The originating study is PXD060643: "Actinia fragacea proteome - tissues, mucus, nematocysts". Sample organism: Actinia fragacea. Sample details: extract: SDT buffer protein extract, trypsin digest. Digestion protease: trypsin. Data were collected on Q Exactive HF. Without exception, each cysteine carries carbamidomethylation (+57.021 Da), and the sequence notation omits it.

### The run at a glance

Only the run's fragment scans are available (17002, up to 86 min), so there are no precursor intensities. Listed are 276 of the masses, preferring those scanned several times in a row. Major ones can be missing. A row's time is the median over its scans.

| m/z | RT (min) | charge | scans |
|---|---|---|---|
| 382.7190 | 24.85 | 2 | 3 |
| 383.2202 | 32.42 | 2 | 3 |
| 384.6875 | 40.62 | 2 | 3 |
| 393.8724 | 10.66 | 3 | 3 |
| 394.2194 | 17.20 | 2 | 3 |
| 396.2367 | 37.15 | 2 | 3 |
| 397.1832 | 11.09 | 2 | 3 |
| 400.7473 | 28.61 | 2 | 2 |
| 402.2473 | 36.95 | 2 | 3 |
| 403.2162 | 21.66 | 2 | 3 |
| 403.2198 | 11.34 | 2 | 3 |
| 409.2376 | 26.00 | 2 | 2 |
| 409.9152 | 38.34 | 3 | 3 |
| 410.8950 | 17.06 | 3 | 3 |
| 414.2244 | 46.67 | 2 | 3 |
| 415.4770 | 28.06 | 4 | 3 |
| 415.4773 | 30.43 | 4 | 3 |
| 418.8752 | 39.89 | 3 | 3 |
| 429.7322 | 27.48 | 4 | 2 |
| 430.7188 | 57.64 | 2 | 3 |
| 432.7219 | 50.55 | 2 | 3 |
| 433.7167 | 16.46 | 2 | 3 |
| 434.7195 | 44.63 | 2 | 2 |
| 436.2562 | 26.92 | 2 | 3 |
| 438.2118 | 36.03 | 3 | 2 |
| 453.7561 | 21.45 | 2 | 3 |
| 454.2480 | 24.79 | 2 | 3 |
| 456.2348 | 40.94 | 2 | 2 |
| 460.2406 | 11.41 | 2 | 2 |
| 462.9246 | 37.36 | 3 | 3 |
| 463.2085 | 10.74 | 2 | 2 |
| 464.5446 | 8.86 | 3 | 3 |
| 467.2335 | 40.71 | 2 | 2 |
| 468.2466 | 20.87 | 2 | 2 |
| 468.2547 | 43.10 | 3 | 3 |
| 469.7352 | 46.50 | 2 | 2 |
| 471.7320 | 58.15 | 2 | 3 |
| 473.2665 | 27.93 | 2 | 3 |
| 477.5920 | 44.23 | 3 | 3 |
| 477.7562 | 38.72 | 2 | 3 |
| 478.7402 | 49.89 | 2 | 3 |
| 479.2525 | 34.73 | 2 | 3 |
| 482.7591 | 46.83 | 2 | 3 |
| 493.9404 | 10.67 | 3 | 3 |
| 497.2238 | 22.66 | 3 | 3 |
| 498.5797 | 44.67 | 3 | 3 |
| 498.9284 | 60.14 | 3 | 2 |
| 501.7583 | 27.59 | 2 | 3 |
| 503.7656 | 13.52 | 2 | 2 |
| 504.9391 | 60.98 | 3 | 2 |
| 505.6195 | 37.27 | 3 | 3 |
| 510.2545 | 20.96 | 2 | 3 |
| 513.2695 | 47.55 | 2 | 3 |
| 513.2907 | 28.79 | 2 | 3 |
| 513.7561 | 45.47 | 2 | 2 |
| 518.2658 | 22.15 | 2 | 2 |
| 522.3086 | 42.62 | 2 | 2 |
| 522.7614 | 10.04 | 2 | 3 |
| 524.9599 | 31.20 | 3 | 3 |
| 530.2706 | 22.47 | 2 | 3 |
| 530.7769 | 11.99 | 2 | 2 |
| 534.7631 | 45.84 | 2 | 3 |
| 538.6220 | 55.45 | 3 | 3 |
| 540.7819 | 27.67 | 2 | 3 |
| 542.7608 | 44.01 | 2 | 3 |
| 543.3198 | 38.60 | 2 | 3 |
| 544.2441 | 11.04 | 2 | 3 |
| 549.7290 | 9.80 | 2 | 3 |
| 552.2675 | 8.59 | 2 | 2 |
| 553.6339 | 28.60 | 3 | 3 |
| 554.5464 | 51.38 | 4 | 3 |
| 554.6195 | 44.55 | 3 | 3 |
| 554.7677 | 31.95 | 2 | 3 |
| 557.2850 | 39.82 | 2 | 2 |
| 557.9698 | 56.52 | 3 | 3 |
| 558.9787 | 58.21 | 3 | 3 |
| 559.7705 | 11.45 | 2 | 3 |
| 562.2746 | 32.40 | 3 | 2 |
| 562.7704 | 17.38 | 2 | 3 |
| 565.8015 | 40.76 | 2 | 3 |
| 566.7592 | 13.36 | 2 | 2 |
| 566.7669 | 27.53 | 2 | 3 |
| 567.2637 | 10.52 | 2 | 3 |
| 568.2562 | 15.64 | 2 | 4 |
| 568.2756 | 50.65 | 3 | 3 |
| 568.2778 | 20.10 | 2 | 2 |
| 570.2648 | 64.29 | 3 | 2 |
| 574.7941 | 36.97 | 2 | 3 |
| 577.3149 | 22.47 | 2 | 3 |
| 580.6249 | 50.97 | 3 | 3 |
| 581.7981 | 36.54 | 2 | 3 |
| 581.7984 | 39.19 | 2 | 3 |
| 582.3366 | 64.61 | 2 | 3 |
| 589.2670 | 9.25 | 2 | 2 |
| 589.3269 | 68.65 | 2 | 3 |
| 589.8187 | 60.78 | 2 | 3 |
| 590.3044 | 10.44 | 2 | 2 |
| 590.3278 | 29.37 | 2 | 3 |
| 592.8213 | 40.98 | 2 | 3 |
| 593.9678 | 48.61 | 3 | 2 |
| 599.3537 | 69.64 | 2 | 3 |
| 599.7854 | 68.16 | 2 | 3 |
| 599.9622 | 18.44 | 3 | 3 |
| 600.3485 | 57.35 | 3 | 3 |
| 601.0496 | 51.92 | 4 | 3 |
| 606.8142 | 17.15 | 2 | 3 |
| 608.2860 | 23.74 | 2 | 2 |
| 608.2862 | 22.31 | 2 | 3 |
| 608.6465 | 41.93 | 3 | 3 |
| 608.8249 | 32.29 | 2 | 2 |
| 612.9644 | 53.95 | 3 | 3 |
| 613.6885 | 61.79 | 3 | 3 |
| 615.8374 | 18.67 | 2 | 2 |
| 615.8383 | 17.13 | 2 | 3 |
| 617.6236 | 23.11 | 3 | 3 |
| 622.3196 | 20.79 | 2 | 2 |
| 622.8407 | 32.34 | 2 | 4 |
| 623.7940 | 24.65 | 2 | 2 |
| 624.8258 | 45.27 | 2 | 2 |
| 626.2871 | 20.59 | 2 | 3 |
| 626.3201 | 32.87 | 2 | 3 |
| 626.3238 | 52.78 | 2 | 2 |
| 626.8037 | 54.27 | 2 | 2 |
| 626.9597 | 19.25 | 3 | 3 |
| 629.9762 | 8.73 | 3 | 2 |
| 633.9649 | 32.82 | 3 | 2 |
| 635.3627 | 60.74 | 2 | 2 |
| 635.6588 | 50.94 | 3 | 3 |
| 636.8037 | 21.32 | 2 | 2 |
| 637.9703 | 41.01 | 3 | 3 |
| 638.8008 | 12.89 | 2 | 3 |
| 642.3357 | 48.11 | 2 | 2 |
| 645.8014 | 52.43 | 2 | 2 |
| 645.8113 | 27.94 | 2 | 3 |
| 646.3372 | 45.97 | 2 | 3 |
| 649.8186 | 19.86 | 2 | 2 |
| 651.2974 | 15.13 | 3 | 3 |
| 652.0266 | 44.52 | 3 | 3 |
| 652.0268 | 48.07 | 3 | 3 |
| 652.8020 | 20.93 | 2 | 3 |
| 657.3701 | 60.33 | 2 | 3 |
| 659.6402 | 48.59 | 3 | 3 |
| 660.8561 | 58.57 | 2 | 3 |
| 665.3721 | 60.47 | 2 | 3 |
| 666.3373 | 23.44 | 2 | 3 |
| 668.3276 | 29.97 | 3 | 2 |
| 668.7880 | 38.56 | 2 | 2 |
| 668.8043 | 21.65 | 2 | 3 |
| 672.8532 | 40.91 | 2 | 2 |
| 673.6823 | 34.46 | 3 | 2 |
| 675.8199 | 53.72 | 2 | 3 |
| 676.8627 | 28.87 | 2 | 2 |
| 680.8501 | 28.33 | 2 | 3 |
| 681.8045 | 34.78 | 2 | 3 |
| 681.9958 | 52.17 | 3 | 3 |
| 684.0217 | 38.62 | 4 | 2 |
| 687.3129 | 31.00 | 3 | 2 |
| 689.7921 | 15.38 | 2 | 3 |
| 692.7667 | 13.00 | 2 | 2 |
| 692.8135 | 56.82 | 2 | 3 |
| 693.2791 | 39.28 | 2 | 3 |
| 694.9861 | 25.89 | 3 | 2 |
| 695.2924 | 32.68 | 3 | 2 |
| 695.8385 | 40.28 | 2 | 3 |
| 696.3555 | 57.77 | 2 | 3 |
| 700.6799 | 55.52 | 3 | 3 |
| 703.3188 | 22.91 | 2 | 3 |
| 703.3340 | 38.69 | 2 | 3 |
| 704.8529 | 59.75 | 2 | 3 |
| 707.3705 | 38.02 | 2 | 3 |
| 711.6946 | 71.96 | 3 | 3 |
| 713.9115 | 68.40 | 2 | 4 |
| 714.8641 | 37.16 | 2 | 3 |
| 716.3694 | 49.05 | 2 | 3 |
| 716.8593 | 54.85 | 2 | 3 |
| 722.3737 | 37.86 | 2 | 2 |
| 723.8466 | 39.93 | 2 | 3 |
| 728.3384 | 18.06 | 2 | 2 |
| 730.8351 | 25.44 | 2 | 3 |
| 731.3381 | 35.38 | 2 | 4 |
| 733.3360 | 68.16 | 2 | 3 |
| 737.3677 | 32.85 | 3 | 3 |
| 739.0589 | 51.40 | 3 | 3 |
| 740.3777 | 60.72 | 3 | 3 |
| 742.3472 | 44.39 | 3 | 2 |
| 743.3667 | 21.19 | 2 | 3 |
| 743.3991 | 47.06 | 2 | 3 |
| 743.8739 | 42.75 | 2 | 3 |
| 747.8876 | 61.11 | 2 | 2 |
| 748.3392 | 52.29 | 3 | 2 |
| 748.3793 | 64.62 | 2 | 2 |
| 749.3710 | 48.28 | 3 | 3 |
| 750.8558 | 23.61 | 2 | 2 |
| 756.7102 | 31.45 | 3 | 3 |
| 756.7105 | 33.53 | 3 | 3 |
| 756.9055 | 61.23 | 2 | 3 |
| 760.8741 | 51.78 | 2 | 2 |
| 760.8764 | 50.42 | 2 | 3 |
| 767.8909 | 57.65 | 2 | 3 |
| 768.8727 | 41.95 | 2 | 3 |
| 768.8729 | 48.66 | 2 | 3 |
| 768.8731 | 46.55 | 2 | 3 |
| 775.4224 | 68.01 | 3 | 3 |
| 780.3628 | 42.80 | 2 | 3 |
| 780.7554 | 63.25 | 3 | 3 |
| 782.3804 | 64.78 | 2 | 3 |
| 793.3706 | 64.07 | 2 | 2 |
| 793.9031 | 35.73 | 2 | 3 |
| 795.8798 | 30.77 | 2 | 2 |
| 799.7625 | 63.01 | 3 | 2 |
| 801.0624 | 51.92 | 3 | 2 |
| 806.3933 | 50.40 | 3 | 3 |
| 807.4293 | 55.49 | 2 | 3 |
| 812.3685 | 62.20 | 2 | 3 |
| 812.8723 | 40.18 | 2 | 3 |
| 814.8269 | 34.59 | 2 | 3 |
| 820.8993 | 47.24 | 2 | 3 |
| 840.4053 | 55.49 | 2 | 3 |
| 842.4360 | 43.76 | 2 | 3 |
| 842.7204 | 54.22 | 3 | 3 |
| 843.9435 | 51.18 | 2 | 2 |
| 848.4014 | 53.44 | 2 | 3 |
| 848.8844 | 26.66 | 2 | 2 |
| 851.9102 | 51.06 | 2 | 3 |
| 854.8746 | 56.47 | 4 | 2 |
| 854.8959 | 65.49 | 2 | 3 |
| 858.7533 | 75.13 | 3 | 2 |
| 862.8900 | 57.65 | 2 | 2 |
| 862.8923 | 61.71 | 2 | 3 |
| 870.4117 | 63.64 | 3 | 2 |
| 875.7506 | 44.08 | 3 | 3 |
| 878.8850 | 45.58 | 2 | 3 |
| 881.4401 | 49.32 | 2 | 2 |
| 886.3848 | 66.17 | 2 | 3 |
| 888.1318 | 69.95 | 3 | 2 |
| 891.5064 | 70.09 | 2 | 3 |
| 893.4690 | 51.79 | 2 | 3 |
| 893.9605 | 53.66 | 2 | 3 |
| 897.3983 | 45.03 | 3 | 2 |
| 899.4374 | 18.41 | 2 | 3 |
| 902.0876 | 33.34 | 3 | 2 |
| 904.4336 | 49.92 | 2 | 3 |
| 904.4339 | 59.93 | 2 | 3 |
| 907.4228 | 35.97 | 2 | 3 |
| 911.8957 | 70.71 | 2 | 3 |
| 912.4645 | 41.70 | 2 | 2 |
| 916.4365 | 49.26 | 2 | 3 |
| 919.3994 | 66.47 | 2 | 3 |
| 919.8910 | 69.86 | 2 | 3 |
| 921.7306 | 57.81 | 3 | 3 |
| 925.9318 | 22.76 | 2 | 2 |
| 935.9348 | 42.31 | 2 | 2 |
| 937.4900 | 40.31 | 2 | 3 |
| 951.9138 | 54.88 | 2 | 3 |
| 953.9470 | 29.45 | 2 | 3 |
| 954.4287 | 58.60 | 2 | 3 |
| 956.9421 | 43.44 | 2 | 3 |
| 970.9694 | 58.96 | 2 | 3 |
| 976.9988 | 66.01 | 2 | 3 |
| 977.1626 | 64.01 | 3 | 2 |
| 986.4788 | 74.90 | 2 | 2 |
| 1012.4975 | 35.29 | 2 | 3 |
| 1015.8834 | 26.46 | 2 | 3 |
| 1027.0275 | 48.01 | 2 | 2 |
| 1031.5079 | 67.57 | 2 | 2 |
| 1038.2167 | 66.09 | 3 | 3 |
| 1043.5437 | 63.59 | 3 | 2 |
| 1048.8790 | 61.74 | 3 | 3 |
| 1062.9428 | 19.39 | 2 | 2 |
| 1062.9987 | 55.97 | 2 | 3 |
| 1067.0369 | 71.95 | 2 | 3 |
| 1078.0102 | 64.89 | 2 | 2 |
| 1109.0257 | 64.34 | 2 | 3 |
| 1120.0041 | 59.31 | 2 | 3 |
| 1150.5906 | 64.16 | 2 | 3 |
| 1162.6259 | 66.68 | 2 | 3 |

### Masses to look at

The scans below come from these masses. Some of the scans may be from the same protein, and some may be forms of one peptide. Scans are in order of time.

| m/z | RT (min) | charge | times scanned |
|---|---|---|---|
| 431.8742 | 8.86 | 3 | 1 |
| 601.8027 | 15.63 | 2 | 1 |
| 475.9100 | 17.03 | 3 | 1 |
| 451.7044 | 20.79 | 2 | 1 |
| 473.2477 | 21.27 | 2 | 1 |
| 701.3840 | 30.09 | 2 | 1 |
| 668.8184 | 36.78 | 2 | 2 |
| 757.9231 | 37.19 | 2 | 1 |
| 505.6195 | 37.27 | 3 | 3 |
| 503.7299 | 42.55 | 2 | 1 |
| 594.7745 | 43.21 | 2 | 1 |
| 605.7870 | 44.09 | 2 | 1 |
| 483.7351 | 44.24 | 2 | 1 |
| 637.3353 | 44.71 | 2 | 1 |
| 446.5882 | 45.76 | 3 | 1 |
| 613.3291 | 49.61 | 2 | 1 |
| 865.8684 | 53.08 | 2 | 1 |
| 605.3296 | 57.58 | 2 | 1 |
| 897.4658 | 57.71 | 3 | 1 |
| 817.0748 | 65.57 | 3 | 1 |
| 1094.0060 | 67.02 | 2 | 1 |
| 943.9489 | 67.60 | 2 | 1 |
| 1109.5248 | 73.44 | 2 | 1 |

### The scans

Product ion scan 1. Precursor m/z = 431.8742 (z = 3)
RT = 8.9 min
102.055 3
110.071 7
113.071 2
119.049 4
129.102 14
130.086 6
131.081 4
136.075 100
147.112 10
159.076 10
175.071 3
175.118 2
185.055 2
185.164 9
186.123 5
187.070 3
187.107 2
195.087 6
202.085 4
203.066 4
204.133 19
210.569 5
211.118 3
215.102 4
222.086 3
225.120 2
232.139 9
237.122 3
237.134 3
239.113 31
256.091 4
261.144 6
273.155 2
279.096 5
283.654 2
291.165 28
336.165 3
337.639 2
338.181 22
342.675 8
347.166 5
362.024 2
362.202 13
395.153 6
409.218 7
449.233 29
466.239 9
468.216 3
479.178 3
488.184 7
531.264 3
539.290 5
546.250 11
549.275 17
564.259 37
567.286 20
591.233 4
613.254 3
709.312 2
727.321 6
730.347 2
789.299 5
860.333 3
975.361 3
Candidates:
  THVAGTYDSASGK 99%
Source protein: Uncharacterized protein LOC116289442 (LOC116289442, A0A6P8H761, Actinia tenebrosa)
Peak labels:
| m/z | ion |
|---|---|
| 110.071 | imm H |
| 129.102 | y1-H2O |
| 130.086 | y1-NH3 |
| 131.081 | internal-GT-CO |
| 136.075 | imm Y |
| 147.112 | y1 |
| 159.076 | internal-GT |
| 175.071 | internal-DS-CO |
| 185.055 | internal-DS-H2O |
| 186.123 | y2-H2O |
| 187.107 | y2-NH3 |
| 203.066 | internal-DS |
| 204.133 | y2 |
| 211.118 | a2 |
| 225.120 | y5^2 |
| 237.134 | internal-HV |
| 239.113 | b2 |
| 273.155 | y3-H2O |
| 279.096 | internal-YD |
| 291.165 | y3 |
| 338.181 | b3 |
| 362.202 | y4 |
| 409.218 | b4 |
| 449.233 | y5 |
| 466.239 | b5 |
| 539.290 | a6 |
| 546.250 | y6-H2O |
| 549.275 | b6-H2O |
| 564.259 | y6 |
| 567.286 | b6 |
| 709.312 | y7-H2O |
| 727.321 | y7 |
| 730.347 | b7 |

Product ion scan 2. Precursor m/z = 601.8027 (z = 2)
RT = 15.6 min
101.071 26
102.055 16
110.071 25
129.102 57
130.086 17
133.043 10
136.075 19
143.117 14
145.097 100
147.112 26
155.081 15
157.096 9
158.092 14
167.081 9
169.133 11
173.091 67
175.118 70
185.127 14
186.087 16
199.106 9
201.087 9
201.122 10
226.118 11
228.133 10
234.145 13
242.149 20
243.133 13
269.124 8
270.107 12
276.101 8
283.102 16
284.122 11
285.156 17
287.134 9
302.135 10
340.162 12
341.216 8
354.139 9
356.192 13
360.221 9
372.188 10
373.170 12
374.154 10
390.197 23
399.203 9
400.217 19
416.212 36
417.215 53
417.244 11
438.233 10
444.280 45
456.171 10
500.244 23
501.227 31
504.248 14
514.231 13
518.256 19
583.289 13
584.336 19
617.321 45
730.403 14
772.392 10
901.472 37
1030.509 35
Candidates:
  TAEGNLVQQDK 99%
Source protein: Uncharacterized protein LOC116289442 (LOC116289442, A0A6P8H761, Actinia tenebrosa)
Peak labels:
| m/z | ion |
|---|---|
| 101.071 | imm Q |
| 102.055 | imm E |
| 129.102 | y1-H2O |
| 130.086 | y1-NH3 |
| 145.097 | a2 |
| 147.112 | y1 |
| 155.081 | b2-H2O |
| 173.091 | b2 |
| 284.122 | b3-H2O |
| 285.156 | internal-GNL |
| 302.135 | b3 |
| 341.216 | internal-LVQ |
| 356.192 | internal-VQQ |
| 372.188 | y3-H2O |
| 373.170 | y3-NH3 |
| 390.197 | y3 |
| 456.171 | b5-NH3 |
| 500.244 | y4-H2O |
| 501.227 | y4-NH3 |
| 518.256 | y4 |
| 617.321 | y5 |
| 730.403 | y6 |
| 901.472 | y8 |
| 1030.509 | y9 |

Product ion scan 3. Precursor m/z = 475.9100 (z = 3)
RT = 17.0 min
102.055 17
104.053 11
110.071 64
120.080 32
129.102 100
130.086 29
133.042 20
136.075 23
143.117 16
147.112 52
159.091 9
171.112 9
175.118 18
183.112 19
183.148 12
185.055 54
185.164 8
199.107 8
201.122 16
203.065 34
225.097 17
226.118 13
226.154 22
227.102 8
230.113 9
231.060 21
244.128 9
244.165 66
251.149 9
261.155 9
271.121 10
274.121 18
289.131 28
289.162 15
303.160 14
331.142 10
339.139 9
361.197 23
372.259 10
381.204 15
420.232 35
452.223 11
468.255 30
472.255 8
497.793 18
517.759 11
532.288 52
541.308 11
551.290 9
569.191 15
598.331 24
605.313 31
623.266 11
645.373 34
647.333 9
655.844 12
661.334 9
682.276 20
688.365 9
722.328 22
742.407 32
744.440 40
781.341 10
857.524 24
Candidates:
  DDNSHLVICKPK 99%
Source protein: receptor protein-tyrosine kinase (LOC116297618, A0A6P8I1S7, Actinia tenebrosa)
Peak labels:
| m/z | ion |
|---|---|
| 110.071 | imm H |
| 129.102 | y1-H2O |
| 130.086 | y1-NH3 |
| 133.042 | imm C(cam) |
| 147.112 | y1 |
| 203.065 | a2 |
| 226.154 | y2-H2O |
| 231.060 | b2 |
| 244.165 | y2 |
| 339.139 | internal-NSH |
| 372.259 | y3 |
| 452.223 | internal-NSHL |
| 497.793 | y8^2 |
| 532.288 | y4 |
| 541.308 | y9^2 |
| 569.191 | b5 |
| 598.331 | y10^2 |
| 645.373 | y5 |
| 647.333 | y11-NH3^2 |
| 655.844 | y11^2 |
| 682.276 | b6 |
| 744.440 | y6 |
| 781.341 | b7 |
| 857.524 | y7 |

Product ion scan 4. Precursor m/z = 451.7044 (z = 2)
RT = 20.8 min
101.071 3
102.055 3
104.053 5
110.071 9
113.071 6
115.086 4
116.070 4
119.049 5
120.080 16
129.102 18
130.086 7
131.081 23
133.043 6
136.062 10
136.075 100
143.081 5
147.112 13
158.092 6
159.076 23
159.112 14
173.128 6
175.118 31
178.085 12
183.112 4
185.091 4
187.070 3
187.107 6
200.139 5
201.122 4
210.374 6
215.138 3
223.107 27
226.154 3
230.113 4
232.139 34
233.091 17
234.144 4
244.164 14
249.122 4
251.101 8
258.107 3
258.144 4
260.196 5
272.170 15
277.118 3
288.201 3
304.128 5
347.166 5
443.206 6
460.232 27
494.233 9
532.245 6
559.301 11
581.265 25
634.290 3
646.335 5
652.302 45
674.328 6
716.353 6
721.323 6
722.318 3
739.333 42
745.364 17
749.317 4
Candidates: no reliable match
A peptide near this m/z would explain some peaks: SAADVPGMR/2 at m/z 452.22, with b2 159.076, y1 175.118, b3 230.113, y4 460.232, y5 559.301, y6 674.328, y7 745.364

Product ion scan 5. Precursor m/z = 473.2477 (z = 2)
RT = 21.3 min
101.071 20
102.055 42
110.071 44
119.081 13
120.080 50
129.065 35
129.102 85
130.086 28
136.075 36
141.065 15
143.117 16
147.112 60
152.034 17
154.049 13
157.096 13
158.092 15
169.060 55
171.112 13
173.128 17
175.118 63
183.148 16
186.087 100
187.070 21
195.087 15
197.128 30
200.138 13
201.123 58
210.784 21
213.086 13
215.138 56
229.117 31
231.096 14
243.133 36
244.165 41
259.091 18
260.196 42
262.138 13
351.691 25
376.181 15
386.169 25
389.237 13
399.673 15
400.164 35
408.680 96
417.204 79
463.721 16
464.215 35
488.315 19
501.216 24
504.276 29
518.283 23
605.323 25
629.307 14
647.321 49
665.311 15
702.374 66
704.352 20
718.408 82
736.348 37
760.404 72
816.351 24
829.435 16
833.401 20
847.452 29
Candidates:
  GQLEEEIK 99%
Source protein: Prefoldin subunit 5-like isoform X1 (LOC116289090, A0A6P8HGW3, Actinia tenebrosa)
Peak labels:
| m/z | ion |
|---|---|
| 101.071 | imm Q |
| 102.055 | imm E |
| 129.102 | y1-H2O |
| 130.086 | y1-NH3 |
| 147.112 | y1 |
| 158.092 | a2 |
| 169.060 | b2-NH3 |
| 186.087 | b2 |
| 260.196 | y2 |
| 389.237 | y3 |
| 501.216 | internal-LEEE |
| 518.283 | y4 |
| 629.307 | y5-H2O |
| 647.321 | y5 |
| 760.404 | y6 |

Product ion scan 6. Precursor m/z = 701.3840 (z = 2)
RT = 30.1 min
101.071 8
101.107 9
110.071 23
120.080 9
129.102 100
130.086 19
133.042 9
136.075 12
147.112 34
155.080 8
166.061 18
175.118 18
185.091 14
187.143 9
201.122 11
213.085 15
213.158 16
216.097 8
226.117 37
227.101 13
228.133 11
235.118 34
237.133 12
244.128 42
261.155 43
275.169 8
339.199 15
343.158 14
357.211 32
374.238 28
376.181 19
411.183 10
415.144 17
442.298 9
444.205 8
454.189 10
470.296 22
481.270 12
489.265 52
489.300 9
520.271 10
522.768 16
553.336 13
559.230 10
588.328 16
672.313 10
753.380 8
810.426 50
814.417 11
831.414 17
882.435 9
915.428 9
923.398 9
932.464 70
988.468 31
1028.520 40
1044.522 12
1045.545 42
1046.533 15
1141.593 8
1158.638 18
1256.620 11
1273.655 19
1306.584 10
Candidates:
  KDIITNEVDLNK 99%
Source protein: Reticulocalbin-2-like (LOC116288785, A0A6P8HFX3, Actinia tenebrosa)
Peak labels:
| m/z | ion |
|---|---|
| 101.107 | a1 |
| 129.102 | y1-H2O |
| 130.086 | y1-NH3 |
| 147.112 | y1 |
| 216.097 | internal-TN |
| 226.117 | b2-H2O |
| 227.101 | b2-NH3 |
| 228.133 | internal-LN |
| 244.128 | b2 |
| 261.155 | y2 |
| 339.199 | b3-H2O |
| 343.158 | internal-NEV |
| 357.211 | b3 |
| 374.238 | y3 |
| 442.298 | a4 |
| 444.205 | internal-TNEV |
| 470.296 | b4 |
| 489.265 | y4 |
| 553.336 | b5-H2O |
| 588.328 | y5 |
| 831.414 | y7 |
| 915.428 | y8-NH3 |
| 932.464 | y8 |
| 1028.520 | b9 |
| 1045.545 | y9 |
| 1141.593 | b10 |
| 1158.638 | y10 |
| 1256.620 | y11-NH3 |
| 1273.655 | y11 |

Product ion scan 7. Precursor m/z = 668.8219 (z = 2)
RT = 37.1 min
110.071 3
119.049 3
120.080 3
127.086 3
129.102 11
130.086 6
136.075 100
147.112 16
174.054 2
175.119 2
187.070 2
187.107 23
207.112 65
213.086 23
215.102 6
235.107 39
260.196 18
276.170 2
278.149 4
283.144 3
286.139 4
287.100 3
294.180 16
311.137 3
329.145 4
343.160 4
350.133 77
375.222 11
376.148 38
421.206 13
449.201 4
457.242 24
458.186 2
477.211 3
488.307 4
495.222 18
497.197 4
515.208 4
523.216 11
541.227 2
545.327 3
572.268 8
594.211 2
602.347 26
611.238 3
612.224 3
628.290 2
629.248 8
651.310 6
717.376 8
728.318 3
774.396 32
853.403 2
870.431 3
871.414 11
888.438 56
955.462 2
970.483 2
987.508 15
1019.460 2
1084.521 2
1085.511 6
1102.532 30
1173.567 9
Candidates:
  YADVNGDGGLDLK 99%
Source protein: Reticulocalbin-2-like (LOC116288785, A0A6P8HFX3, Actinia tenebrosa)
Peak labels:
| m/z | ion |
|---|---|
| 129.102 | y1-H2O |
| 130.086 | y1-NH3 |
| 136.075 | imm Y |
| 147.112 | y1 |
| 187.070 | internal-AD |
| 187.107 | internal-DV-CO |
| 207.112 | a2 |
| 215.102 | internal-DV |
| 235.107 | b2 |
| 260.196 | y2 |
| 286.139 | internal-ADV |
| 287.100 | internal-NGD |
| 329.145 | internal-DVN |
| 343.160 | internal-DGGL |
| 350.133 | b3 |
| 375.222 | y3 |
| 421.206 | a4 |
| 449.201 | b4 |
| 488.307 | y4 |
| 545.327 | y5 |
| 602.347 | y6 |
| 717.376 | y7 |
| 774.396 | y8 |
| 870.431 | y9-H2O |
| 871.414 | y9-NH3 |
| 888.438 | y9 |
| 970.483 | y10-NH3 |
| 987.508 | y10 |
| 1084.521 | y11-H2O |
| 1085.511 | y11-NH3 |
| 1102.532 | y11 |
| 1173.567 | y12 |

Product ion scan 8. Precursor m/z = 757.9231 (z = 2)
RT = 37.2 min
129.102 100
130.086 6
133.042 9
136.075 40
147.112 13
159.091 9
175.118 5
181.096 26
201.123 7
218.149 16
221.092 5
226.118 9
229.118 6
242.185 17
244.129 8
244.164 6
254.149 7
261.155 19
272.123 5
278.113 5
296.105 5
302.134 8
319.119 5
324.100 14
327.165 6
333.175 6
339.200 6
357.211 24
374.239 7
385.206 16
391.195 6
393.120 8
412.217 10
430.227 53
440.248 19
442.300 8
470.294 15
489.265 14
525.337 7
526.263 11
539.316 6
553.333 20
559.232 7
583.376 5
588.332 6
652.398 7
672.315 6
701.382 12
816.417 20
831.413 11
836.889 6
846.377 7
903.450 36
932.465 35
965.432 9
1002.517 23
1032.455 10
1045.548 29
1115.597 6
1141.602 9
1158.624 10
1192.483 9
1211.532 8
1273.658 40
Against scan 6, the neutral mass is about 113.08 Da heavier. The peaks in common include that scan's y3, y4, y5, y7, y8, y9, y10 and y11. Shifted by that mass: scan 6's b2 to 357.211 (b3 here), b3 to 470.294 (b4 here), b4 to 583.376 (b5 here), b9 to 1141.602 (b10 here).
Candidates:
  LKDIITNEVDLNK 99%
Source protein: Reticulocalbin-2-like (LOC116288785, A0A6P8HFX3, Actinia tenebrosa)
Peak labels:
| m/z | ion |
|---|---|
| 129.102 | y1-H2O |
| 130.086 | y1-NH3 |
| 147.112 | y1 |
| 242.185 | b2 |
| 244.129 | y2-NH3 |
| 261.155 | y2 |
| 339.200 | b3-H2O |
| 357.211 | b3 |
| 374.239 | y3 |
| 442.300 | a4 |
| 470.294 | b4 |
| 489.265 | y4 |
| 583.376 | b5 |
| 588.332 | y5 |
| 701.382 | y12^2 |
| 831.413 | y7 |
| 932.465 | y8 |
| 1045.548 | y9 |
| 1141.602 | b10 |
| 1158.624 | y10 |
| 1273.658 | y11 |

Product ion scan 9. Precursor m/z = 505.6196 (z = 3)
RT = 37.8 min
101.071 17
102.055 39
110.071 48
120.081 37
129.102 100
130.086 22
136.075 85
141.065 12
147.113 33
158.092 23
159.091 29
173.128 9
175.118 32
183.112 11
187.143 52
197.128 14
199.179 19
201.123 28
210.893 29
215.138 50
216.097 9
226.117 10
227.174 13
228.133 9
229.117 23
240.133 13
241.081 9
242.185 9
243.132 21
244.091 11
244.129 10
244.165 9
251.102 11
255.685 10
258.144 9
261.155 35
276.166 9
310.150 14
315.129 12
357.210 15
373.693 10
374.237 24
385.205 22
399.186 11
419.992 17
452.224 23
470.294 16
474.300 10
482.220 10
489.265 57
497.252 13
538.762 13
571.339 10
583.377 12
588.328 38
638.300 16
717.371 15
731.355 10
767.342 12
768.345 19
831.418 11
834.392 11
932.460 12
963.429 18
Same neutral mass as scan 8, in a different charge state. Recurring here: that scan's b5, y1, y2, y3, y4, y5, y7 and y8.
Candidates:
  LKDIITNEVDLNK 99%
Source protein: Reticulocalbin-2-like (LOC116288785, A0A6P8HFX3, Actinia tenebrosa)
Peak labels:
| m/z | ion |
|---|---|
| 102.055 | imm E |
| 129.102 | y1-H2O |
| 130.086 | y1-NH3 |
| 147.113 | y1 |
| 242.185 | b2 |
| 244.129 | y2-NH3 |
| 261.155 | y2 |
| 357.210 | b3 |
| 374.237 | y3 |
| 470.294 | b4 |
| 489.265 | y4 |
| 583.377 | b5 |
| 588.328 | y5 |
| 717.371 | y6 |
| 831.418 | y7 |
| 932.460 | y8 |

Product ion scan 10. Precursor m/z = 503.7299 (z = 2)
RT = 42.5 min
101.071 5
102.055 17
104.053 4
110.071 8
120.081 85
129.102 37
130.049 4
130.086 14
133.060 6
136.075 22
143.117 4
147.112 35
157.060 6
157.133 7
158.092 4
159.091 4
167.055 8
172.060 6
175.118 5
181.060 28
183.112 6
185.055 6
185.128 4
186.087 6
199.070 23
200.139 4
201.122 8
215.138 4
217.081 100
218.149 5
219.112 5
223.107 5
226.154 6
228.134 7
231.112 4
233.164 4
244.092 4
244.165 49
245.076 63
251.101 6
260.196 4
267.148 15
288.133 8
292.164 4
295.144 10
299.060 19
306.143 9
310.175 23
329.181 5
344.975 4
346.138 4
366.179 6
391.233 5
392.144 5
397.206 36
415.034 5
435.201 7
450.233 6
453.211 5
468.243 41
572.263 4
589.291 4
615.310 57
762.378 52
Candidates:
  DEFFASYK 99%
Source protein: Reticulocalbin-2-like (LOC116288785, A0A6P8HFX3, Actinia tenebrosa)
Peak labels:
| m/z | ion |
|---|---|
| 102.055 | imm E |
| 120.081 | imm F |
| 129.102 | y1-H2O |
| 130.086 | y1-NH3 |
| 136.075 | imm Y |
| 147.112 | y1 |
| 217.081 | a2 |
| 219.112 | internal-FA |
| 223.107 | internal-SY-CO |
| 245.076 | b2 |
| 251.101 | internal-SY |
| 267.148 | internal-FF-CO |
| 288.133 | internal-FAS-H2O |
| 292.164 | y2-H2O |
| 295.144 | internal-FF |
| 306.143 | internal-FAS |
| 310.175 | y2 |
| 366.179 | internal-FFA |
| 392.144 | b3 |
| 397.206 | y3 |
| 450.233 | y4-H2O |
| 453.211 | internal-FFAS |
| 468.243 | y4 |
| 615.310 | y5 |
| 762.378 | y6 |

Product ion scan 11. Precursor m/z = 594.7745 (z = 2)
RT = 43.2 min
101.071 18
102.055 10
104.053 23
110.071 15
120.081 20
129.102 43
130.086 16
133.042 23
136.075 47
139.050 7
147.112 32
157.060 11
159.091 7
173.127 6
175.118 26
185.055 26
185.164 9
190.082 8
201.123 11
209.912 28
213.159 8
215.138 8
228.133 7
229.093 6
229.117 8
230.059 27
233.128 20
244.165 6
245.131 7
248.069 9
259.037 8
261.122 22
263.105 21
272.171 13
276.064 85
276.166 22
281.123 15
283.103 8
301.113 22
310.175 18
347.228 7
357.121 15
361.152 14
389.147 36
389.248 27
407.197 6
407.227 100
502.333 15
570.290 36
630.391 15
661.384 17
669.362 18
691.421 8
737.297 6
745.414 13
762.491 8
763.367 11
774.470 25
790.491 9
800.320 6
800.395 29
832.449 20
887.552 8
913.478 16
Candidates:
  CDIMVYPYK 99%
Source protein: Zinc finger CCHC domain-containing protein 24-like (LOC116286993, A0A6P8H238, Actinia tenebrosa)
Peak labels:
| m/z | ion |
|---|---|
| 104.053 | imm M |
| 129.102 | y1-H2O |
| 130.086 | y1-NH3 |
| 133.042 | a1 |
| 136.075 | imm Y |
| 147.112 | y1 |
| 201.123 | internal-DI-CO |
| 229.117 | internal-DI |
| 233.128 | internal-YP-CO |
| 245.131 | internal-IM |
| 248.069 | a2 |
| 261.122 | internal-YP |
| 276.064 | b2 |
| 310.175 | y2 |
| 361.152 | a3 |
| 389.147 | b3 |
| 407.227 | y3 |
| 570.290 | y4 |
| 669.362 | y5 |
| 800.395 | y6 |
| 913.478 | y7 |

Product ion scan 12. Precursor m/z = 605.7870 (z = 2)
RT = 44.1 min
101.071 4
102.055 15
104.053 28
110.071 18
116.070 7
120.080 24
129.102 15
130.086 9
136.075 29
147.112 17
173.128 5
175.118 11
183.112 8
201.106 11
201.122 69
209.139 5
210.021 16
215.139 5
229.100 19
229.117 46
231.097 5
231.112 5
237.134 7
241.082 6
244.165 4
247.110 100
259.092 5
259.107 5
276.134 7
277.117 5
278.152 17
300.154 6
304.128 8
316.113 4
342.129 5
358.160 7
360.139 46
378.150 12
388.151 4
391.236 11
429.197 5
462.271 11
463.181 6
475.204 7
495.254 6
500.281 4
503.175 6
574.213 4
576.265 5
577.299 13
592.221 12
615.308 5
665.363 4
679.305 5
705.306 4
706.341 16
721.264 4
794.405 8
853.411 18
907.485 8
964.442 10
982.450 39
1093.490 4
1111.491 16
Candidates:
  VEEFEDAIMK 99%
Source protein: Ribonuclease Oy-like (LOC116305257, A0A6P8IYF9, Actinia tenebrosa)
Peak labels:
| m/z | ion |
|---|---|
| 102.055 | imm E |
| 104.053 | imm M |
| 120.080 | imm F |
| 129.102 | y1-H2O |
| 130.086 | y1-NH3 |
| 147.112 | y1 |
| 201.122 | a2 |
| 229.117 | b2 |
| 231.097 | internal-EE-CO |
| 241.082 | internal-EE-H2O |
| 259.092 | internal-EE |
| 259.107 | internal-EF-H2O |
| 277.117 | internal-EF |
| 278.152 | y2 |
| 300.154 | internal-DAI |
| 316.113 | internal-EDA |
| 358.160 | b3 |
| 391.236 | y3 |
| 429.197 | internal-EDAI |
| 462.271 | y4 |
| 463.181 | internal-FEDA |
| 577.299 | y5 |
| 706.341 | y6 |
| 853.411 | y7 |
| 964.442 | y8-H2O |
| 982.450 | y8 |
| 1093.490 | y9-H2O |
| 1111.491 | y9 |

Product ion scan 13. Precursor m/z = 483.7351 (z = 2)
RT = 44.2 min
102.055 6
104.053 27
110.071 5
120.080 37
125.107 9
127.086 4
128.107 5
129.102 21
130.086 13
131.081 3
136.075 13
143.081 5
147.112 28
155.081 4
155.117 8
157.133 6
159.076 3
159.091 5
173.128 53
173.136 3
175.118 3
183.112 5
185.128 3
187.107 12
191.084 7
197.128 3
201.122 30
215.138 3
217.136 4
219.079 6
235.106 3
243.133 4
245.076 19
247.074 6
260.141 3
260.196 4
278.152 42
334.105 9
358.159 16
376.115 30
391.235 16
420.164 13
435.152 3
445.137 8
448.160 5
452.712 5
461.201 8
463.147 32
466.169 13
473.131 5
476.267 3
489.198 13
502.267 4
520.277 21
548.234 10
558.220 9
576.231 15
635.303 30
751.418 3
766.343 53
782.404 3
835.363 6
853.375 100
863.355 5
Candidates:
  LSMDEIMK 99%
Source protein: Reticulocalbin-2-like (LOC116288785, A0A6P8HFX3, Actinia tenebrosa)
Peak labels:
| m/z | ion |
|---|---|
| 102.055 | imm E |
| 104.053 | imm M |
| 129.102 | y1-H2O |
| 130.086 | y1-NH3 |
| 147.112 | y1 |
| 173.128 | a2 |
| 183.112 | b2-H2O |
| 191.084 | internal-SM-CO |
| 201.122 | b2 |
| 215.138 | internal-EI-CO |
| 219.079 | internal-SM |
| 243.133 | internal-EI |
| 245.076 | internal-DE |
| 247.074 | internal-MD |
| 260.141 | y2-H2O |
| 278.152 | y2 |
| 334.105 | internal-SMD |
| 358.159 | internal-DEI |
| 376.115 | internal-MDE |
| 391.235 | y3 |
| 463.147 | internal-SMDE |
| 489.198 | internal-MDEI |
| 502.267 | y4-H2O |
| 520.277 | y4 |
| 548.234 | a5 |
| 558.220 | b5-H2O |
| 576.231 | b5 |
| 635.303 | y5 |
| 766.343 | y6 |
| 835.363 | y7-H2O |
| 853.375 | y7 |

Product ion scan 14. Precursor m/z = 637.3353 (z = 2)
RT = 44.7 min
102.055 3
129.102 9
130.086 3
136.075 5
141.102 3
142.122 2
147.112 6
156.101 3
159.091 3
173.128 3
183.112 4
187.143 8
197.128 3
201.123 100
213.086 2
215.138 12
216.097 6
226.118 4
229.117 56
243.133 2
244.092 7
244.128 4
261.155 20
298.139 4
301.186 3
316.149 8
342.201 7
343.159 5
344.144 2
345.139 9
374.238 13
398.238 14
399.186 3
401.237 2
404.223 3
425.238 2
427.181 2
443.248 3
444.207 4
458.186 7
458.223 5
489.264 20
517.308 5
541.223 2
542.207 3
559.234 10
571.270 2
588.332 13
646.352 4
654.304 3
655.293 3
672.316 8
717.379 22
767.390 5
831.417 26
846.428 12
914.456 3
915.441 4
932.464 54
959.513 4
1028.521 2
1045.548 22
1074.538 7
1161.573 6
Relative to scan 6, the neutral mass is about 128.10 Da lighter. Shared peaks include scan 6's y1, y2, y3, y4, y5, y7, y8 and y9. Shifted by that mass: scan 6's b3 to 229.117 (b2 here), b4 to 342.201 (b3 here).
Candidates:
  DIITNEVDLNK 99%
Source protein: Reticulocalbin-2-like (LOC116288785, A0A6P8HFX3, Actinia tenebrosa)
Peak labels:
| m/z | ion |
|---|---|
| 102.055 | imm E |
| 129.102 | y1-H2O |
| 130.086 | y1-NH3 |
| 147.112 | y1 |
| 187.143 | internal-IT-CO |
| 197.128 | internal-IT-H2O |
| 201.123 | a2 |
| 215.138 | internal-IT |
| 216.097 | internal-TN |
| 229.117 | b2 |
| 244.092 | internal-NE |
| 244.128 | y2-NH3 |
| 261.155 | y2 |
| 342.201 | b3 |
| 343.159 | internal-NEV |
| 344.144 | internal-EVD |
| 345.139 | internal-TNE |
| 374.238 | y3 |
| 425.238 | b4-H2O |
| 443.248 | b4 |
| 444.207 | internal-TNEV |
| 458.186 | internal-NEVD |
| 458.223 | y8-NH3^2 |
| 489.264 | y4 |
| 588.332 | y5 |
| 717.379 | y6 |
| 767.390 | b7-H2O |
| 831.417 | y7 |
| 914.456 | y8-H2O |
| 915.441 | y8-NH3 |
| 932.464 | y8 |
| 1028.521 | y9-NH3 |
| 1045.548 | y9 |

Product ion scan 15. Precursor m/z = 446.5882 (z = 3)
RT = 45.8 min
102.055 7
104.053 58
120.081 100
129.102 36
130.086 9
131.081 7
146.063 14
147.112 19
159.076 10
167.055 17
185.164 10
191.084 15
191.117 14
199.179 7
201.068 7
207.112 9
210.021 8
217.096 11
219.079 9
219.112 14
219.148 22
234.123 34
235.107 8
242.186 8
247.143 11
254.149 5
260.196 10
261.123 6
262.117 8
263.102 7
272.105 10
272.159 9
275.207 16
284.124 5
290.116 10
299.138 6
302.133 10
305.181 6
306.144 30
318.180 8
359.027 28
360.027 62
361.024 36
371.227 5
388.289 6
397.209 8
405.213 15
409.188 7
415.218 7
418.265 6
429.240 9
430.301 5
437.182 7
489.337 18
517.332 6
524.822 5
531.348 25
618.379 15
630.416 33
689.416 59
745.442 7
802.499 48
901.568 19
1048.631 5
Candidates:
  MSAFVIAETLKK 99%
Source protein: Reticulocalbin-2-like (LOC116288785, A0A6P8HFX3, Actinia tenebrosa)
Peak labels:
| m/z | ion |
|---|---|
| 102.055 | imm E |
| 104.053 | imm M |
| 120.081 | imm F |
| 129.102 | y1-H2O |
| 130.086 | y1-NH3 |
| 131.081 | internal-SA-CO |
| 147.112 | y1 |
| 159.076 | internal-SA |
| 191.084 | a2 |
| 191.117 | internal-AF-CO |
| 201.068 | b2-H2O |
| 219.079 | b2 |
| 219.112 | internal-AF |
| 219.148 | internal-FV-CO |
| 242.186 | internal-LK |
| 247.143 | internal-FV |
| 272.105 | b3-H2O |
| 275.207 | y2 |
| 284.124 | internal-AET-H2O |
| 290.116 | b3 |
| 302.133 | internal-AET |
| 306.144 | internal-SAF |
| 318.180 | internal-AFV |
| 388.289 | y3 |
| 405.213 | internal-SAFV |
| 409.188 | a4 |
| 415.218 | internal-IAET |
| 437.182 | b4 |
| 489.337 | y4 |
| 524.822 | y9^2 |
| 618.379 | y5 |
| 689.416 | y6 |
| 802.499 | y7 |
| 901.568 | y8 |
| 1048.631 | y9 |

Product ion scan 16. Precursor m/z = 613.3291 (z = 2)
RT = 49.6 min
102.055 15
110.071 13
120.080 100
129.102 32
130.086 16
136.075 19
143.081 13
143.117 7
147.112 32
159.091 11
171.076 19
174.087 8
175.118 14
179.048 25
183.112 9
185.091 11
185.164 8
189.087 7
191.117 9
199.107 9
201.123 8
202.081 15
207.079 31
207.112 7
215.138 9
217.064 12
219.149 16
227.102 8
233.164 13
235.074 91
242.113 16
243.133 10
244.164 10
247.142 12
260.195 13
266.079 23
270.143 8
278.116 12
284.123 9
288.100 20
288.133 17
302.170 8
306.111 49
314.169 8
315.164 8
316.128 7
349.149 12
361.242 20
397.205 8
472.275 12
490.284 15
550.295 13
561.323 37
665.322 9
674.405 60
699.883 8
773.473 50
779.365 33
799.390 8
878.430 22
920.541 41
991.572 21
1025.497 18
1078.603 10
Candidates:
  M[+15.9949]SAFVIAETLK 99%
Source protein: Reticulocalbin-2-like (LOC116288785, A0A6P8HFX3, Actinia tenebrosa)
Peak labels:
| m/z | ion |
|---|---|
| 102.055 | imm E |
| 120.080 | imm F |
| 129.102 | y1-H2O |
| 130.086 | y1-NH3 |
| 147.112 | y1 |
| 171.076 | b2-CH4SO |
| 207.079 | a2 |
| 215.138 | internal-TL |
| 217.064 | b2-H2O |
| 219.149 | internal-FV-CO |
| 235.074 | b2 |
| 242.113 | b3-CH4SO |
| 247.142 | internal-FV |
| 260.195 | y2 |
| 278.116 | a3 |
| 288.100 | b3-H2O |
| 306.111 | b3 |
| 314.169 | internal-IAE |
| 361.242 | y3 |
| 472.275 | y4-H2O |
| 490.284 | y4 |
| 561.323 | y5 |
| 665.322 | b6 |
| 674.405 | y6 |
| 773.473 | y7 |
| 920.541 | y8 |
| 991.572 | y9 |
| 1078.603 | y10 |

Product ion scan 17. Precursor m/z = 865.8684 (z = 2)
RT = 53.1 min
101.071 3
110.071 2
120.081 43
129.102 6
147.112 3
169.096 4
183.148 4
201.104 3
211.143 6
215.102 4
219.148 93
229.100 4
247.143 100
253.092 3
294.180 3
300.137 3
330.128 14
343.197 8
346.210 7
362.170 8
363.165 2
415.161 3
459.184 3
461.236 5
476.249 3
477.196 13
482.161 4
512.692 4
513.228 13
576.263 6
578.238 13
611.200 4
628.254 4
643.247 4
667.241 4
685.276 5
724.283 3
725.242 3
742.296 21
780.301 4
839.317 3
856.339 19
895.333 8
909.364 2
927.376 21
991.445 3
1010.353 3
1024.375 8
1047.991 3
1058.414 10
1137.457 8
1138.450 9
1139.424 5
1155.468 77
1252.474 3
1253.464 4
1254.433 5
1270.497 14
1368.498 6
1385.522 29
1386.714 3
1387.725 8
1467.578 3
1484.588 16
Candidates:
  VFVDDPMANGGDHDEL 99%
Source protein: Reticulocalbin-2-like (LOC116288785, A0A6P8HFX3, Actinia tenebrosa)
Peak labels:
| m/z | ion |
|---|---|
| 110.071 | imm H |
| 120.081 | imm F |
| 201.104 | internal-PM-CO |
| 215.102 | internal-VD |
| 219.148 | a2 |
| 229.100 | internal-PM |
| 247.143 | b2 |
| 253.092 | internal-DH |
| 300.137 | internal-PMA |
| 330.128 | internal-VDD |
| 346.210 | b3 |
| 362.170 | internal-FVD |
| 415.161 | internal-DPMA |
| 461.236 | b4 |
| 477.196 | internal-FVDD |
| 513.228 | y4 |
| 576.263 | b5 |
| 578.238 | y11^2 |
| 628.254 | y5 |
| 685.276 | y6 |
| 724.283 | y7-H2O |
| 742.296 | y7 |
| 839.317 | y8-NH3 |
| 856.339 | y8 |
| 909.364 | y9-H2O |
| 927.376 | y9 |
| 1058.414 | y10 |
| 1137.457 | y11-H2O |
| 1138.450 | y11-NH3 |
| 1155.468 | y11 |
| 1252.474 | y12-H2O |
| 1253.464 | y12-NH3 |
| 1270.497 | y12 |
| 1368.498 | y13-NH3 |
| 1385.522 | y13 |
| 1484.588 | y14 |

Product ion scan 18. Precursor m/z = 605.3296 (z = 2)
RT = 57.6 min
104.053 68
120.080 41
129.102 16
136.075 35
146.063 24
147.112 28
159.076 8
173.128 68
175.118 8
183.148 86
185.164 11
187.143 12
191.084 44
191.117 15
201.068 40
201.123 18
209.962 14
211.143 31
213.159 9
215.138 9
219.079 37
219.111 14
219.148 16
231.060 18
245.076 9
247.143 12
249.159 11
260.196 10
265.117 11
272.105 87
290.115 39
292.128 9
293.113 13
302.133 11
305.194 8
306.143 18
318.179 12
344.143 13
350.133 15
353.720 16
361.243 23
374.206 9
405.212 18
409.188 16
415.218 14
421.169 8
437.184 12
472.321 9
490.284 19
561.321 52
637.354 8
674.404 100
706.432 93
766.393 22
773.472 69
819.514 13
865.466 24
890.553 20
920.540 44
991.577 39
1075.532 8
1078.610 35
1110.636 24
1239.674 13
Compared with scan 16, this peptide measures about 16.00 Da lighter. Recurring here: scan 16's y3, y4, y5, y6, y7, y8, y9 and y10. Moved by the same mass: that scan's b2 to 219.079, b3 to 290.115.
Candidates:
  MSAFVIAETLK 99%
Source protein: Reticulocalbin-2-like (LOC116288785, A0A6P8HFX3, Actinia tenebrosa)
Peak labels:
| m/z | ion |
|---|---|
| 104.053 | imm M |
| 120.080 | imm F |
| 129.102 | y1-H2O |
| 147.112 | y1 |
| 159.076 | internal-SA |
| 185.164 | internal-VI-CO |
| 187.143 | internal-TL-CO |
| 191.084 | a2 |
| 191.117 | internal-AF-CO |
| 201.068 | b2-H2O |
| 213.159 | internal-VI |
| 215.138 | internal-TL |
| 219.079 | b2 |
| 219.111 | internal-AF |
| 219.148 | internal-FV-CO |
| 247.143 | internal-FV |
| 260.196 | y2 |
| 272.105 | b3-H2O |
| 290.115 | b3 |
| 302.133 | internal-AET |
| 306.143 | internal-SAF |
| 318.179 | internal-AFV |
| 361.243 | y3 |
| 405.212 | internal-SAFV |
| 409.188 | a4 |
| 415.218 | internal-IAET |
| 437.184 | b4 |
| 490.284 | y4 |
| 561.321 | y5 |
| 674.404 | y6 |
| 773.472 | y7 |
| 920.540 | y8 |
| 991.577 | y9 |
| 1078.610 | y10 |

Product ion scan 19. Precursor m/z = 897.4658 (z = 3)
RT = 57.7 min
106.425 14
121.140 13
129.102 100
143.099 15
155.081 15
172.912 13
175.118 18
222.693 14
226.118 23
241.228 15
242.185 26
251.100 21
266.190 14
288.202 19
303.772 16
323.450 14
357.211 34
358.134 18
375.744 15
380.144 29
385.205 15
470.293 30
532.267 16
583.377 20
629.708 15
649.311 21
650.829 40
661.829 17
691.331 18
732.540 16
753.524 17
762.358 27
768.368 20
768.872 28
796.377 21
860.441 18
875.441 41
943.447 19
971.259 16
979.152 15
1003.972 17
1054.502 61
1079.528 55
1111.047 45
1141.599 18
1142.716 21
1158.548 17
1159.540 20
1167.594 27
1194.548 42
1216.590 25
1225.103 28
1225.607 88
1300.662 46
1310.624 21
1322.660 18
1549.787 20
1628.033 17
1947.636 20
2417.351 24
Relative to scan 9, this peptide measures about 1175.54 Da heavier. Shared peaks include scan 9's b2, b3, b4 and b5. Moved by the same mass: that scan's y1 to 1322.660 (y11 here), y3 to 1549.787 (y13 here).
Candidates:
  LKDIITNEVDLNKDGFLTEDEIR 99%
Source protein: Reticulocalbin-2-like (LOC116288785, A0A6P8HFX3, Actinia tenebrosa)
Peak labels:
| m/z | ion |
|---|---|
| 175.118 | y1 |
| 242.185 | b2 |
| 288.202 | y2 |
| 357.211 | b3 |
| 470.293 | b4 |
| 532.267 | y4 |
| 583.377 | b5 |
| 661.829 | y11^2 |
| 762.358 | y6 |
| 875.441 | y7 |
| 1003.972 | y17^2 |
| 1054.502 | y18^2 |
| 1079.528 | y9 |
| 1111.047 | y19^2 |
| 1141.599 | b10 |
| 1167.594 | y20^2 |
| 1194.548 | y10 |
| 1216.590 | y21-NH3^2 |
| 1225.103 | y21^2 |
| 1322.660 | y11 |
| 1549.787 | y13 |

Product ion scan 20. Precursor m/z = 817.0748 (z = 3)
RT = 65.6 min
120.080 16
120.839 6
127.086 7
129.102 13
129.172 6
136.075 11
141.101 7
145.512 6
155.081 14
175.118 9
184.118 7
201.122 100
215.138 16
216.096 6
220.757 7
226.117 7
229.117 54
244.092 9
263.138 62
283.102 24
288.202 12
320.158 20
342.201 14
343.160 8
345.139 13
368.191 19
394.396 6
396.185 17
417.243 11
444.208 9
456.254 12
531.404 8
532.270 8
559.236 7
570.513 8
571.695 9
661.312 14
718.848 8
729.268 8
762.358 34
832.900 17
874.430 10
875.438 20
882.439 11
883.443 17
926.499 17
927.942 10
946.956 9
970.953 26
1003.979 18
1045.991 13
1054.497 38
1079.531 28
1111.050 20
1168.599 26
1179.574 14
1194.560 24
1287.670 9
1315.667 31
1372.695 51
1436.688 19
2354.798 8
Relative to scan 19, this peptide measures about 241.17 Da lighter. Shared peaks include scan 19's y4, y6, y7, y9, y10, y17^2, y18^2 and y19^2. Moved by the same mass: that scan's b4 to 229.117 (b2 here), b5 to 342.201 (b3 here).
Candidates:
  DIITNEVDLNKDGFLTEDEIR 99%
Source protein: Reticulocalbin-2-like (LOC116288785, A0A6P8HFX3, Actinia tenebrosa)
Peak labels:
| m/z | ion |
|---|---|
| 120.080 | imm F |
| 175.118 | y1 |
| 201.122 | a2 |
| 215.138 | internal-IT |
| 216.096 | internal-TN |
| 229.117 | b2 |
| 244.092 | internal-NE |
| 288.202 | y2 |
| 342.201 | b3 |
| 343.160 | internal-NEV |
| 345.139 | internal-TNE |
| 417.243 | y3 |
| 444.208 | internal-TNEV |
| 532.270 | y4 |
| 661.312 | y5 |
| 718.848 | y12^2 |
| 762.358 | y6 |
| 832.900 | y14^2 |
| 875.438 | y7 |
| 882.439 | y15^2 |
| 946.956 | y16^2 |
| 1003.979 | y17^2 |
| 1045.991 | y18-NH3^2 |
| 1054.497 | y18^2 |
| 1079.531 | y9 |
| 1111.050 | y19^2 |
| 1194.560 | y10 |
| 1436.688 | y12 |

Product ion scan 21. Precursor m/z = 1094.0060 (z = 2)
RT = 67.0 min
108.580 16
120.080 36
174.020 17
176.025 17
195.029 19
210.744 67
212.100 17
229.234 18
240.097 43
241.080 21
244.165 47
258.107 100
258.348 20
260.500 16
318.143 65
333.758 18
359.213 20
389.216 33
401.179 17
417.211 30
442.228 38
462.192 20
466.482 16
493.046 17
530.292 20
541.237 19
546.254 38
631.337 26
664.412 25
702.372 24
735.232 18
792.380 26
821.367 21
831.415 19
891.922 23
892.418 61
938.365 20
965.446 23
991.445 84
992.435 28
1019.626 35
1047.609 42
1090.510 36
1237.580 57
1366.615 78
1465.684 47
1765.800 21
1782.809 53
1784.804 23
Candidates:
  EQFPGYVEFVCEATTANPK 99%
Source protein: receptor protein-tyrosine kinase (LOC116297618, A0A6P8I1S7, Actinia tenebrosa)
Peak labels:
| m/z | ion |
|---|---|
| 120.080 | imm F |
| 212.100 | internal-NP |
| 240.097 | b2-H2O |
| 241.080 | b2-NH3 |
| 244.165 | y2 |
| 258.107 | b2 |
| 318.143 | internal-PGY |
| 417.211 | internal-PGYV |
| 530.292 | y5 |
| 541.237 | b5-H2O |
| 546.254 | internal-PGYVE |
| 631.337 | y6 |
| 702.372 | y7 |
| 821.367 | b7 |
| 831.415 | y8 |
| 891.922 | y16^2 |
| 965.446 | y17^2 |
| 991.445 | y9 |
| 1090.510 | y10 |
| 1237.580 | y11 |
| 1366.615 | y12 |
| 1465.684 | y13 |
| 1765.800 | y16-NH3 |
| 1782.809 | y16 |

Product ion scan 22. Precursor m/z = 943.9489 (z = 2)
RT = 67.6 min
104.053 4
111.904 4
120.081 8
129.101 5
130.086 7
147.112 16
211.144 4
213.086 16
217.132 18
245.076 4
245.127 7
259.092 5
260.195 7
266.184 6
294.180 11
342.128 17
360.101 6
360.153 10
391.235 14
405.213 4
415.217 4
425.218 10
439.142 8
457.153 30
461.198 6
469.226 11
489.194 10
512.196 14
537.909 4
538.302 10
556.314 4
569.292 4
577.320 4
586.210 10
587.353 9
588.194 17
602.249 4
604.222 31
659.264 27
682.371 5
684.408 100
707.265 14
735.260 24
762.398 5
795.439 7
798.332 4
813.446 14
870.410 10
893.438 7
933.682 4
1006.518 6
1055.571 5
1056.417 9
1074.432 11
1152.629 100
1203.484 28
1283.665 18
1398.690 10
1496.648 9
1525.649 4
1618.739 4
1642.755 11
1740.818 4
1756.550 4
Candidates:
  FPDEDMPLEEPPVMIK 99%
Source protein: Reticulocalbin-2-like (LOC116288785, A0A6P8HFX3, Actinia tenebrosa)
Peak labels:
| m/z | ion |
|---|---|
| 104.053 | imm M |
| 120.081 | imm F |
| 129.101 | y1-H2O |
| 130.086 | y1-NH3 |
| 147.112 | y1 |
| 211.144 | internal-PL |
| 213.086 | internal-PD |
| 217.132 | a2 |
| 245.076 | internal-DE |
| 245.127 | b2 |
| 259.092 | internal-EE |
| 260.195 | y2 |
| 294.180 | internal-PPV |
| 342.128 | internal-PDE |
| 360.101 | internal-DED |
| 360.153 | b3 |
| 391.235 | y3 |
| 425.218 | internal-PPVM |
| 457.153 | internal-PDED |
| 461.198 | a4 |
| 469.226 | internal-PLEE |
| 489.194 | b4 |
| 538.302 | internal-PPVMI |
| 586.210 | b5-H2O |
| 587.353 | y5 |
| 588.194 | internal-PDEDM |
| 604.222 | b5 |
| 684.408 | y6 |
| 707.265 | a6 |
| 735.260 | b6 |
| 795.439 | y7-H2O |
| 813.446 | y7 |
| 870.410 | y15^2 |
| 1055.571 | y9 |
| 1056.417 | b9-H2O |
| 1074.432 | b9 |
| 1152.629 | y10 |
| 1203.484 | b10 |
| 1283.665 | y11 |
| 1398.690 | y12 |
| 1496.648 | b13 |
| 1642.755 | y14 |

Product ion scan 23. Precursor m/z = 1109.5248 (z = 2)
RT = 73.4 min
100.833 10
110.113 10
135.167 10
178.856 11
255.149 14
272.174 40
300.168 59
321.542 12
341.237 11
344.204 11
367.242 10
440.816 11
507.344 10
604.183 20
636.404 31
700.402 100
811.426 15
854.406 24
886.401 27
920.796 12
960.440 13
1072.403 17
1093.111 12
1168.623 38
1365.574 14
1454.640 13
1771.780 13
Candidates:
  WLFPDEDM[+15.9949]PLEEPPVM[+15.9949]IK 60%
Source protein: Reticulocalbin-2-like (LOC116288785, A0A6P8HFX3, Actinia tenebrosa), if the peptide is right
Peak labels:
| m/z | ion |
|---|---|
| 272.174 | a2 |
| 300.168 | b2 |
| 604.183 | internal-PDEDM[+15.9949] |
| 636.404 | y6-CH4SO |
| 700.402 | y6 |
| 811.426 | y7-H2O |
| 854.406 | y15-CH4SO^2 |
| 886.401 | y15^2 |
| 1168.623 | y10 |
| 1454.640 | b12-CH4SO |
| 1771.780 | y15 |

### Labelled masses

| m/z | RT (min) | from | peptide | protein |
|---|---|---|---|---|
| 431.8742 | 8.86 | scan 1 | THVAGTYDSASGK | Uncharacterized protein LOC116289442 (A0A6P8H761) |
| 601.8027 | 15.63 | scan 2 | TAEGNLVQQDK | Uncharacterized protein LOC116289442 (A0A6P8H761) |
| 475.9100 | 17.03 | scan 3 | DDNSHLVICKPK | receptor protein-tyrosine kinase (A0A6P8I1S7) |
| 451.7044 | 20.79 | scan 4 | no label | - |
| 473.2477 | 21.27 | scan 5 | GQLEEEIK | Prefoldin subunit 5-like isoform X1 (A0A6P8HGW3) |
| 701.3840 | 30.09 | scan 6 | KDIITNEVDLNK | Reticulocalbin-2-like (A0A6P8HFX3) |
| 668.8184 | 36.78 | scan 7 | YADVNGDGGLDLK | Reticulocalbin-2-like (A0A6P8HFX3) |
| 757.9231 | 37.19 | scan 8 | LKDIITNEVDLNK | Reticulocalbin-2-like (A0A6P8HFX3) |
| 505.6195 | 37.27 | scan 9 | LKDIITNEVDLNK | Reticulocalbin-2-like (A0A6P8HFX3) |
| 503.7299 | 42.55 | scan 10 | DEFFASYK | Reticulocalbin-2-like (A0A6P8HFX3) |
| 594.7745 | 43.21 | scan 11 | CDIMVYPYK | Zinc finger CCHC domain-containing protein 24-like (A0A6P8H238) |
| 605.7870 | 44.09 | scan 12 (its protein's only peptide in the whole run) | VEEFEDAIMK | Ribonuclease Oy-like (A0A6P8IYF9) (rests on one peptide) |
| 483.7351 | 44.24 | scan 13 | LSMDEIMK | Reticulocalbin-2-like (A0A6P8HFX3) |
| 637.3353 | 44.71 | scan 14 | DIITNEVDLNK | Reticulocalbin-2-like (A0A6P8HFX3) |
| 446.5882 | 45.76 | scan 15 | MSAFVIAETLKK | Reticulocalbin-2-like (A0A6P8HFX3) |
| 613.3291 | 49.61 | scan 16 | M[+15.9949]SAFVIAETLK | Reticulocalbin-2-like (A0A6P8HFX3) |
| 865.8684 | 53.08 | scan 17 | VFVDDPMANGGDHDEL | Reticulocalbin-2-like (A0A6P8HFX3) |
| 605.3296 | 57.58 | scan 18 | MSAFVIAETLK | Reticulocalbin-2-like (A0A6P8HFX3) |
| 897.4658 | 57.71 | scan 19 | LKDIITNEVDLNKDGFLTEDEIR | Reticulocalbin-2-like (A0A6P8HFX3) |
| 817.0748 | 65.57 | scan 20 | DIITNEVDLNKDGFLTEDEIR | Reticulocalbin-2-like (A0A6P8HFX3) |
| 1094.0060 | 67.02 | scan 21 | EQFPGYVEFVCEATTANPK | receptor protein-tyrosine kinase (A0A6P8I1S7) |
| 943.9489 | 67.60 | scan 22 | FPDEDMPLEEPPVMIK | Reticulocalbin-2-like (A0A6P8HFX3) |
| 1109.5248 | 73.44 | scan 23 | WLFPDEDM[+15.9949]PLEEPPVM[+15.9949]IK (uncertain) | Reticulocalbin-2-like (A0A6P8HFX3), if the peptide is right |

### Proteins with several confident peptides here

- Scans 1 and 2: 2 peptides of Uncharacterized protein LOC116289442 (LOC116289442, A0A6P8H761, Actinia tenebrosa). These scans cover residues 163-173 and 175-187 of its 320 residues.
- Scans 3 and 21: 2 peptides of receptor protein-tyrosine kinase (LOC116297618, A0A6P8I1S7, Actinia tenebrosa). These scans cover residues 583-601 and 643-654 of its 2972 residues.
- Scans 6, 7, 8, 9, 10, 13, 14, 15, 16, 17, 18, 19, 20 and 22: 12 peptides of Reticulocalbin-2-like (LOC116288785, A0A6P8HFX3, Actinia tenebrosa). These scans cover residues 146-168, 227-239, 253-264, 276-283, 319-334, 344-351 and 355-370 of its 370 residues. Scan 23 may belong here too.